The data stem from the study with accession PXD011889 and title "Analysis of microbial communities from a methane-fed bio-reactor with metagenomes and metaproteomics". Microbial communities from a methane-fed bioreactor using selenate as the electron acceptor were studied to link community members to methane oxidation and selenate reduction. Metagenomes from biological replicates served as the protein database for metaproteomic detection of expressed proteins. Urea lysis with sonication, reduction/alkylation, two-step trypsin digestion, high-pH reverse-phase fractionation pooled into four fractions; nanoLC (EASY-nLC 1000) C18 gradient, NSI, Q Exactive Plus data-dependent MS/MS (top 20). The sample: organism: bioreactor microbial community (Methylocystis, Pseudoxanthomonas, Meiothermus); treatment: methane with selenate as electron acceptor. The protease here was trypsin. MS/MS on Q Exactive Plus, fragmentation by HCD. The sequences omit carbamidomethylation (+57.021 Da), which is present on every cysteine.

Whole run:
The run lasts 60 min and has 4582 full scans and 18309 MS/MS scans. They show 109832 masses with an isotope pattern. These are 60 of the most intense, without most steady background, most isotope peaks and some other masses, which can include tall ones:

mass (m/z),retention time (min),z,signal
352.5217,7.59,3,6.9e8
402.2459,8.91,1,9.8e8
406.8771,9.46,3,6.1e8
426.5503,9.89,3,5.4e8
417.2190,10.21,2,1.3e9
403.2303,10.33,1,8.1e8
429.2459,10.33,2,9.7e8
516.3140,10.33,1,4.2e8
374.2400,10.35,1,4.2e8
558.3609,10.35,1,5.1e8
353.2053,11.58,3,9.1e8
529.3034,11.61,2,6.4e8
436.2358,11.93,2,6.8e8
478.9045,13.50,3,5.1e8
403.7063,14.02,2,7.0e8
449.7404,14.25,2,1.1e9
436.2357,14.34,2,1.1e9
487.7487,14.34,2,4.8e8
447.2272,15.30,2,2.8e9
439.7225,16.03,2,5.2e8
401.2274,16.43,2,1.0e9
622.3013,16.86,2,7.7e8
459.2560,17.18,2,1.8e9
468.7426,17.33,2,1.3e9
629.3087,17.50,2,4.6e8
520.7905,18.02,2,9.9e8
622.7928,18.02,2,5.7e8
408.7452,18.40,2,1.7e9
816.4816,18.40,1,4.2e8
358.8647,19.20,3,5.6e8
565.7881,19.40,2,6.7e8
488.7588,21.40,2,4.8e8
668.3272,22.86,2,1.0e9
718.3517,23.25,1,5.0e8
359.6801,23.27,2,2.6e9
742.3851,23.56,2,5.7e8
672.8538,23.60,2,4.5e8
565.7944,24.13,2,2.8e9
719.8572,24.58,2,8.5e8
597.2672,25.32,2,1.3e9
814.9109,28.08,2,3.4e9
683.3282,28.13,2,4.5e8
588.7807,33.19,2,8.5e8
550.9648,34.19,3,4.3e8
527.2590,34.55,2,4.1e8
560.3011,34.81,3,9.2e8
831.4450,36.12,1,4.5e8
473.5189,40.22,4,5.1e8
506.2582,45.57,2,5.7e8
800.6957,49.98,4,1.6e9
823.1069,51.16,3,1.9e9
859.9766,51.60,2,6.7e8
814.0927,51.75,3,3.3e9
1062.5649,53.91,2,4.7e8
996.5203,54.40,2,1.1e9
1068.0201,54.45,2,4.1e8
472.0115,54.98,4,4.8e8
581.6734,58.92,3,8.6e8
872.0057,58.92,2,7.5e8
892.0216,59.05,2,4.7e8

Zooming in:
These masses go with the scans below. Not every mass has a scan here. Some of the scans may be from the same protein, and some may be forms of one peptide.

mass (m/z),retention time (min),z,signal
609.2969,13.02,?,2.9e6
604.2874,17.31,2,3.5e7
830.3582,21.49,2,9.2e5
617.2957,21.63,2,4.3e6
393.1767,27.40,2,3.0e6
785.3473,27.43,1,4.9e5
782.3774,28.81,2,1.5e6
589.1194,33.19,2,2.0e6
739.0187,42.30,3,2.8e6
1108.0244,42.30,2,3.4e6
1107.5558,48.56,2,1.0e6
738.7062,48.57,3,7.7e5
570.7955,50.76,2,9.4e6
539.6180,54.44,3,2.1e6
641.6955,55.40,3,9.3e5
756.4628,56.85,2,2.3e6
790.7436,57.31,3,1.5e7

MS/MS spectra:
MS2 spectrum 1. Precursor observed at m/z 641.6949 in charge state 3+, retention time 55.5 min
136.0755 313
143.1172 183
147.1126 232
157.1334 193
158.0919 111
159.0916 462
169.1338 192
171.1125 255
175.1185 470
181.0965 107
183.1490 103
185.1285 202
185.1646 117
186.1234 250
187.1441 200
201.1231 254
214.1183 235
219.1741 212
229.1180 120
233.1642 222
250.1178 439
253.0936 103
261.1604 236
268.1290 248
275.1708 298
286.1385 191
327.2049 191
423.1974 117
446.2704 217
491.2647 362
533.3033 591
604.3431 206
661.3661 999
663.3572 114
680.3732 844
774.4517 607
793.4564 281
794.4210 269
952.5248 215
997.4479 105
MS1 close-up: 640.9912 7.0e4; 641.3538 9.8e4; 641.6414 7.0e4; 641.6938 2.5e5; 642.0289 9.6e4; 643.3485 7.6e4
Rank 1: (+26)-VLHDLGLPTSALFSTLGR
Reliability: highly likely
Not ruled out: n/a
From: Uptake hydrogenase large subunit (EHO51_17480, A0A3G8MAN2, Methylocystis rosea)
Explained peaks: y1 175.1185; y4 446.2704; y5 533.3033; y6 680.3732; y7 793.4564; b4 491.2647; b5 604.3431; b6 661.3661; b7 774.4517; y1-NH3 158.0919; int. LG-CO 143.1172; int. AL-CO 157.1334; int. LG 171.1125; int. AL 185.1285; int. DL-CO 201.1231; int. DL 229.1180; int. LF-CO 233.1642; int. HD 253.0936; int. LF 261.1604; int. DLG 286.1385; int. HDLG 423.1974

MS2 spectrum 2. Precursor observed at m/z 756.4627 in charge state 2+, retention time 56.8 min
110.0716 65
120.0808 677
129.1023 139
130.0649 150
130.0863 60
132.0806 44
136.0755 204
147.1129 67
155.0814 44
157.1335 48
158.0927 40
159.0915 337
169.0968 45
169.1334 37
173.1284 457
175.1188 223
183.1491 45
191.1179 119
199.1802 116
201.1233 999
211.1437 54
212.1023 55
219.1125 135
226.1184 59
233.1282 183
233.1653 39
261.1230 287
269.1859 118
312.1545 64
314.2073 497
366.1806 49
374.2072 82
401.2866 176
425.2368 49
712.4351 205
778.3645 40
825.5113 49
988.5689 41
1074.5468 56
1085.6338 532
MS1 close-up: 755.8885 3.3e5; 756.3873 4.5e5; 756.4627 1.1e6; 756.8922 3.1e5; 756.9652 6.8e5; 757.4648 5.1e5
Rank 1: SLIIPYLPVDLLR
Reliability: almost certain
Not ruled out: n/a
From: Ubiquinone biosynthesis protein UbiH (F7D13_14995, A0ABX6EL45, Methylocystis rosea)
Explained peaks: y1 175.1188; y3 401.2866; y6 712.4351; y7 825.5113; y9 1085.6338; b2 201.1233; b3 314.2073; y1-NH3 158.0927; a2 173.1284; int. IP-CO 183.1491; int. IP 211.1437; int. PY-CO 233.1282; int. PY 261.1230; int. PVD 312.1545; int. IPY 374.2072; int. LPVD 425.2368; Y immonium 136.0755

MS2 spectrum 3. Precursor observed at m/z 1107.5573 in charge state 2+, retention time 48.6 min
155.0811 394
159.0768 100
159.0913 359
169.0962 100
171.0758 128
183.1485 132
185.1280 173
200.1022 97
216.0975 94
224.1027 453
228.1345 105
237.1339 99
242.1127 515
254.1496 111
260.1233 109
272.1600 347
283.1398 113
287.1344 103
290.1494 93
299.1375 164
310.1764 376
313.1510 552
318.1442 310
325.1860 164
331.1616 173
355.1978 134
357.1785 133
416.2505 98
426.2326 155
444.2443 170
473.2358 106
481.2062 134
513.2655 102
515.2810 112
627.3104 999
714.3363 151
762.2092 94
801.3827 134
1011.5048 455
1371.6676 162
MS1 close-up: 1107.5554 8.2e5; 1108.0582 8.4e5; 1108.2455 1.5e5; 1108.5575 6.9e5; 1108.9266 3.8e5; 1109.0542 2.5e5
Rank 1: ATSALAQSISSWPLSSPGYYK
Reliability: almost certain
Not ruled out: n/a
From: Uptake hydrogenase large subunit (EHO51_17480, A0A3G8MAN2, Methylocystis rosea)
Explained peaks: y2 310.1764; y3 473.2358; y5 627.3104; y6 714.3363; y7 801.3827; y9 1011.5048; y12 1371.6676; b3 260.1233; b4 331.1616; b5 444.2443; b6 515.2810; b2-H2O 155.0811; b3-H2O 242.1127; b4-H2O 313.1510; b5-H2O 426.2326; a5 416.2505; int. SA 159.0768; int. AL 185.1280; int. AQ 200.1022; int. QS 216.0975; int. SAL-H2O 254.1496; int. SAL 272.1600; int. AQS 287.1344; int. PGY 318.1442; int. PGYY 481.2062; W immonium 159.0913

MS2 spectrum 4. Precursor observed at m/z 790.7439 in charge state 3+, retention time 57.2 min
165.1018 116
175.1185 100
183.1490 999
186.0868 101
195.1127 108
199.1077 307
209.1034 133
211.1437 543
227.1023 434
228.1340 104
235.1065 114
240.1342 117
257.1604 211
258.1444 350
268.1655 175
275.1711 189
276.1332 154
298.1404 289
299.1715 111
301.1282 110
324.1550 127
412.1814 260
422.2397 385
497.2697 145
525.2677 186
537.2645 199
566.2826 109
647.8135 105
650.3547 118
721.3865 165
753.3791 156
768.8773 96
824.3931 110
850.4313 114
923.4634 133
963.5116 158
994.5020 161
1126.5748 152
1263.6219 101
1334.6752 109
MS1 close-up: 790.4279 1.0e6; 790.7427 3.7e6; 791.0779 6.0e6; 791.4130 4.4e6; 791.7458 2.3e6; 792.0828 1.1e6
Rank 1: LPPEANLMAVAHYLEALDFQK
Reliability: almost certain
Not ruled out: n/a
From: Uptake hydrogenase large subunit (EHO51_17480, A0A3G8MAN2, Methylocystis rosea)
Explained peaks: y2 275.1711; y3 422.2397; y4 537.2645; y5 650.3547; y6 721.3865; y7 850.4313; y8 963.5116; y9 1126.5748; y10 1263.6219; y11 1334.6752; b2 211.1437; y2-H2O 257.1604; y2-NH3 258.1444; y16-NH3²⁺ 923.4634; a2 183.1490; int. AN 186.0868; int. PP 195.1127; int. PE-CO 199.1077; int. AH 209.1034; int. PE 227.1023; int. NL 228.1340; int. FQ 276.1332; int. PEA 298.1404; int. ANL 299.1715; int. HY 301.1282; int. PPE 324.1550; int. PEAN 412.1814; int. PEANL 525.2677

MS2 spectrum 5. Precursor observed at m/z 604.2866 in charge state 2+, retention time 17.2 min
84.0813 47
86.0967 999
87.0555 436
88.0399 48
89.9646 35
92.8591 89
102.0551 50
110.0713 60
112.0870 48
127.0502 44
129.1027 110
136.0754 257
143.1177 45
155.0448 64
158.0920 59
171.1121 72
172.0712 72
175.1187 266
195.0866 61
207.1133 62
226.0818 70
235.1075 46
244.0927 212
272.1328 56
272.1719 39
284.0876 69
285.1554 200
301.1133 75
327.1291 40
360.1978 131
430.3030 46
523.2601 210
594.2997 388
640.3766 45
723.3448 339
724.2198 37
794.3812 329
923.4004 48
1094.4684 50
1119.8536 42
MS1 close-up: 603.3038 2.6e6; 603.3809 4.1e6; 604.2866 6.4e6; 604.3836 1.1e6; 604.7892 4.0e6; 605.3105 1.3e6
Rank 1: LGNEAEAYANR
Reliability: almost certain
Not ruled out: n/a
From: Protein HflK (LMG27198_26020, A0A9W6GVF1, Methylocystis echinoides)
Explained peaks: y1 175.1187; y3 360.1978; y4 523.2601; y5 594.2997; y6 723.3448; y7 794.3812; y10 1094.4684; b2 171.1121; b3 285.1554; y1-NH3 158.0920; y2-NH3 272.1328; a2 143.1177; int. GN 172.0712; int. AY-CO 207.1133; int. NE-H2O 226.0818; int. AY 235.1075; int. NE 244.0927; int. GNE 301.1133; L/I immonium 86.0967; N immonium 87.0555; E immonium 102.0551; R-NH3 immonium 112.0870; Y immonium 136.0754

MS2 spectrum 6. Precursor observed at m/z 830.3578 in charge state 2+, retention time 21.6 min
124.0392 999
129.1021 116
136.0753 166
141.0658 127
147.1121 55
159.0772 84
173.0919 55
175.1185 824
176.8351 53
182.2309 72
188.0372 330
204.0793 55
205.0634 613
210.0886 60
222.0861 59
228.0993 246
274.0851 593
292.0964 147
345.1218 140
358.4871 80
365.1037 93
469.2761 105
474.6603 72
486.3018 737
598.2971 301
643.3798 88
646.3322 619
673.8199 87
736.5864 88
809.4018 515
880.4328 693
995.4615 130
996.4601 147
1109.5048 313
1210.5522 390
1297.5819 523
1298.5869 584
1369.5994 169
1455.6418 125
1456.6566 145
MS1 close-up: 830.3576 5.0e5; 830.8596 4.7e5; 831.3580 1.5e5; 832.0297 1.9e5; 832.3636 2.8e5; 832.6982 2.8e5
Rank 1: GM(ox)SASTNDAYCPTLR
Reliability: almost certain
Not ruled out: n/a
From: Formylmethanofuran--tetrahydromethanopterin formyltransferase (fhcD, A0ABX6ELI2, Methylocystis rosea)
Explained peaks: y1 175.1185; y4 486.3018; y5 646.3322; y6 809.4018; y7 880.4328; y8 995.4615; y9 1109.5048; y10 1210.5522; y11 1297.5819; y13 1455.6418; b2 205.0634; b3 292.0964; y4-NH3 469.2761; b2-CH4SO 141.0658; b3-CH4SO 228.0993; b3-H2O 274.0851; b4-H2O 345.1218; int. SA 159.0772; Y immonium 136.0753; y8+i 996.4601; y11+i 1298.5869; y13+i 1456.6566

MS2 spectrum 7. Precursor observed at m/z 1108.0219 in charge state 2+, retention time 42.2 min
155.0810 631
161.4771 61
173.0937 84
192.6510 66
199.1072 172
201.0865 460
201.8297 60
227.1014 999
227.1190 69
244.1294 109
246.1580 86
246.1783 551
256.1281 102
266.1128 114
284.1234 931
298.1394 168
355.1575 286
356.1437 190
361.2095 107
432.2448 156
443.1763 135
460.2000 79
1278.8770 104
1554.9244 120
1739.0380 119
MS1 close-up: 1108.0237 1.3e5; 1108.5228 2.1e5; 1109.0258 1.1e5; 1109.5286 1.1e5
Rank 1: GPEAPEESLMLTGDENIADVK
Reliability: highly likely
Not ruled out: n/a
From: a variant or close relative of Protein HflK (LMG27198_26020, A0A9W6GVF1, Methylocystis echinoides)
Explained peaks: y2 246.1783; y3 361.2095; y4 432.2448; b2 155.0810; b3 284.1234; b4 355.1575; b3-H2O 266.1128; a3 256.1281; int. PE-CO 199.1072; int. EA 201.0865; int. PE 227.1014; int. PEA 298.1394; int. PEE 356.1437; int. PEES 443.1763

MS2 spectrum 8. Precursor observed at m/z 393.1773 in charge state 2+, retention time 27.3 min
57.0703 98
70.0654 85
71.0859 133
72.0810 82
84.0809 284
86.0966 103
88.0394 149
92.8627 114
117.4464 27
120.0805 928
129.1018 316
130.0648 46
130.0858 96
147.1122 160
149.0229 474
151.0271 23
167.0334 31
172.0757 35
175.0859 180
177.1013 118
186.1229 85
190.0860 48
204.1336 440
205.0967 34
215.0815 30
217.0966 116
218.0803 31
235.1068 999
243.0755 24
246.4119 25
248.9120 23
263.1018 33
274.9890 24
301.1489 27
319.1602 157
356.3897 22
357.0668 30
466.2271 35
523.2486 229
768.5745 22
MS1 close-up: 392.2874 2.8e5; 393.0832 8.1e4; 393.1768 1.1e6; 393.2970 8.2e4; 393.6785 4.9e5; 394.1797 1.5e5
Rank 1: DFGFDGK
Reliability: almost certain
Not ruled out: n/a
From: CoA ester lyase (F7D13_09295, A0ABX6EJU0, Methylocystis rosea)
Explained peaks: y1 147.1122; y2 204.1336; y3 319.1602; y4 466.2271; y5 523.2486; b2 263.1018; y1-H2O 129.1018; y1-NH3 130.0858; y2-H2O 186.1229; y3-H2O 301.1489; a1 88.0394; a2 235.1068; int. FG-CO 177.1013; int. FG 205.0967; K-NH3 immonium 84.0809; F immonium 120.0805

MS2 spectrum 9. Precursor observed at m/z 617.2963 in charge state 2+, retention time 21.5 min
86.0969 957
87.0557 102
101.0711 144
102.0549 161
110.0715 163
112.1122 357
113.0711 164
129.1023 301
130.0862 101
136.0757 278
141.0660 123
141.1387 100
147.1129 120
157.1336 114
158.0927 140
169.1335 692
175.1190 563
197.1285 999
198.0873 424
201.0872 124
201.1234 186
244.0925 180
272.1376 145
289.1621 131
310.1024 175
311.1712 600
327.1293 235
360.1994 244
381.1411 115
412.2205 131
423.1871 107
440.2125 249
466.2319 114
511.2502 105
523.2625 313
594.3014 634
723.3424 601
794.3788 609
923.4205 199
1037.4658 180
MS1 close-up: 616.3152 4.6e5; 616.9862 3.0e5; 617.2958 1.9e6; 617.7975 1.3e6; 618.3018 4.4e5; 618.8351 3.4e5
Relative to scan 5, the neutral mass is about 26.02 Da heavier. The peaks in common include that scan's y1, y3, y4, y5, y6 and y7. Shifted by that mass: scan 5's b2 to 197.1285, b3 to 311.1712.
Rank 1: (+26)-LGNEAEAYANR
Reliability: highly likely
Not ruled out: n/a
From: Protein HflK (LMG27198_26020, A0A9W6GVF1, Methylocystis echinoides)
Explained peaks: y1 175.1190; y2 289.1621; y3 360.1994; y4 523.2625; y5 594.3014; y6 723.3424; y7 794.3788; y8 923.4205; y9 1037.4658; b2 197.1285; b3 311.1712; b4 440.2125; b5 511.2502; y1-NH3 158.0927; y2-NH3 272.1376; b4-NH3 423.1871; a1 112.1122; a2 169.1335; a4 412.2205; int. EA 201.0872; int. NE 244.0925; L/I immonium 86.0969; N immonium 87.0557; E immonium 102.0549; Y immonium 136.0757

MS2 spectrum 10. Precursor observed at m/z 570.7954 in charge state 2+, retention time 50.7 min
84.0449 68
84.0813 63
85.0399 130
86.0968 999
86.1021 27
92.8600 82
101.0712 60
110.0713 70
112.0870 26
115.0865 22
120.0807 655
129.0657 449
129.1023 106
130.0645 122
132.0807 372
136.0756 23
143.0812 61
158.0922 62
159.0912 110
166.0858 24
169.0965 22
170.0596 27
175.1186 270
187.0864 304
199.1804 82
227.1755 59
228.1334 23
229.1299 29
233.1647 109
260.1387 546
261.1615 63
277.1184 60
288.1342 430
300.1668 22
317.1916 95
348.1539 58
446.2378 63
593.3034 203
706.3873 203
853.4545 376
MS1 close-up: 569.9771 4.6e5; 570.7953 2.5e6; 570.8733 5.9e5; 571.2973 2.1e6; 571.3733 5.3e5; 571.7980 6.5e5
Rank 1: TWFLFEAAR
Reliability: almost certain
Not ruled out: n/a
From: Ferritin/DPS domain-containing protein (LMG27198_04020, A0A9W6GR98, Methylocystis echinoides)
Explained peaks: y1 175.1186; y3 317.1916; y4 446.2378; y5 593.3034; y6 706.3873; y7 853.4545; b2 288.1342; y1-NH3 158.0922; y2-NH3 229.1299; y3-NH3 300.1668; a2 260.1387; int. AA-CO 115.0865; int. AA 143.0812; int. FL-CO 233.1647; int. FL 261.1615; int. FE 277.1184; int. FEA 348.1539; E-H2O immonium 84.0449; L/I immonium 86.0968; R-NH3 immonium 112.0870; F immonium 120.0807; W immonium 159.0912

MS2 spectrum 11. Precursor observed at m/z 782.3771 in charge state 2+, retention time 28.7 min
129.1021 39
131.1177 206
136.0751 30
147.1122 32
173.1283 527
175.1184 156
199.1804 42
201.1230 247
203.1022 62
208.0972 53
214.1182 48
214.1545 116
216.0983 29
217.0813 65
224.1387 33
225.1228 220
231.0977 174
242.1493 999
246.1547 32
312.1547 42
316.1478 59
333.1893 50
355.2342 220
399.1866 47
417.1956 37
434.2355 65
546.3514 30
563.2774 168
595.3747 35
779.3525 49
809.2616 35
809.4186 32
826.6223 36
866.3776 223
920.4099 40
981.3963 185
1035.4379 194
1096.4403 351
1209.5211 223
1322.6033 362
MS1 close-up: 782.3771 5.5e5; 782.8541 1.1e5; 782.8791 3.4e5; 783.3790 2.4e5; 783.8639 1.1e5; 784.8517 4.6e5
Rank 1: IQLLDDSTDETSAR
Reliability: almost certain
Not ruled out: n/a
From: Glycosyltransferase (EHO51_09745, A0A3G8M7A8, Methylocystis rosea)
Explained peaks: y1 175.1184; y2 246.1547; y3 333.1893; y4 434.2355; y5 563.2774; y7 779.3525; y8 866.3776; y10 1096.4403; y11 1209.5211; y12 1322.6033; b2 242.1493; b3 355.2342; b2-H2O 224.1387; b2-NH3 225.1228; a2 214.1545; int. ET-CO 203.1022; int. TD 217.0813; int. ET 231.0977

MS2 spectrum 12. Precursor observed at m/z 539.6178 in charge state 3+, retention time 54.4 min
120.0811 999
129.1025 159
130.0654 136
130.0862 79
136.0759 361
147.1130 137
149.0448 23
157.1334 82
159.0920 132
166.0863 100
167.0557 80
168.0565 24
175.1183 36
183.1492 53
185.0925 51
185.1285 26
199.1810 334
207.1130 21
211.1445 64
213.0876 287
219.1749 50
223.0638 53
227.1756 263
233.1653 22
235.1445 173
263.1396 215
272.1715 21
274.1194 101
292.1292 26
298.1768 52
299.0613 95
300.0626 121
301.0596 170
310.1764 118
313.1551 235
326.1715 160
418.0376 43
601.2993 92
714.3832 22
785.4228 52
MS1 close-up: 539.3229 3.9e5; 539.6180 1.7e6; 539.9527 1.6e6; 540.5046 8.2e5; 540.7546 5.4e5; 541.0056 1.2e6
Rank 1: VYIPDIMAIGSFYK
Reliability: highly likely
Not ruled out: n/a
From: Uptake hydrogenase large subunit (EHO51_17480, A0A3G8MAN2, Methylocystis rosea)
Explained peaks: y1 147.1130; y2 310.1764; y5 601.2993; y6 714.3832; y7 785.4228; b2 263.1396; y1-H2O 129.1025; y1-NH3 130.0862; a2 235.1445; int. AI-CO 157.1334; int. IP-CO 183.1492; int. PD-CO 185.0925; int. AI 185.1285; int. IP 211.1445; int. PD 213.0876; int. GSF-H2O 274.1194; int. GSF 292.1292; int. IPD 326.1715; F immonium 120.0811; Y immonium 136.0759

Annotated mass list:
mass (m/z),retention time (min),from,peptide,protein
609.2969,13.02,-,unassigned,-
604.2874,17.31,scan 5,LGNEAEAYANR,Protein HflK (A0A9W6GVF1)
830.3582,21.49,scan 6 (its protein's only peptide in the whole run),GM(ox)SASTNDAYCPTLR,fhcD (rests on one peptide)
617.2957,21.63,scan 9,(+26)-LGNEAEAYANR,Protein HflK (A0A9W6GVF1)
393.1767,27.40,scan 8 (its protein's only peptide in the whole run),DFGFDGK,CoA ester lyase (A0ABX6EJU0) (rests on one peptide)
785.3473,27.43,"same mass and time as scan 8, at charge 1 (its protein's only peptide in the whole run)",DFGFDGK,CoA ester lyase (A0ABX6EJU0) (rests on one peptide)
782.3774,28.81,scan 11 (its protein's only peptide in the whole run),IQLLDDSTDETSAR,Glycosyltransferase (A0A3G8M7A8) (rests on one peptide)
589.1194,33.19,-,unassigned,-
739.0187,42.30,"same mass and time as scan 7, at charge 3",GPEAPEESLMLTGDENIADVK,a variant or close relative of Protein HflK (A0A9W6GVF1)
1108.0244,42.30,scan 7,GPEAPEESLMLTGDENIADVK,a variant or close relative of Protein HflK (A0A9W6GVF1)
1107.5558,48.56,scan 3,ATSALAQSISSWPLSSPGYYK,Uptake hydrogenase large subunit (A0A3G8MAN2)
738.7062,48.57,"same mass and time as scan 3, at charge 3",ATSALAQSISSWPLSSPGYYK,Uptake hydrogenase large subunit (A0A3G8MAN2)
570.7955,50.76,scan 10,TWFLFEAAR,Ferritin/DPS domain-containing protein (A0A9W6GR98)
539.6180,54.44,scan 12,VYIPDIMAIGSFYK,Uptake hydrogenase large subunit (A0A3G8MAN2)
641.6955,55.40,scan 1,(+26)-VLHDLGLPTSALFSTLGR,Uptake hydrogenase large subunit (A0A3G8MAN2)
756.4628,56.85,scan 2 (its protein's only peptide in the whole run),SLIIPYLPVDLLR,Ubiquinone biosynthesis protein UbiH (A0ABX6EL45) (rests on one peptide)
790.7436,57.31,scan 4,LPPEANLMAVAHYLEALDFQK,Uptake hydrogenase large subunit (A0A3G8MAN2)

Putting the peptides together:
- Scans 1, 3, 4 and 12: 4 peptides of Uptake hydrogenase large subunit (EHO51_17480, A0A3G8MAN2, Methylocystis rosea). These scans cover residues 170-190, 220-240, 300-313 and 460-477 of its 623 residues.
- Scans 5, 7 and 9: 2 peptides of Protein HflK (LMG27198_26020, A0A9W6GVF1, Methylocystis echinoides) or of its close relatives.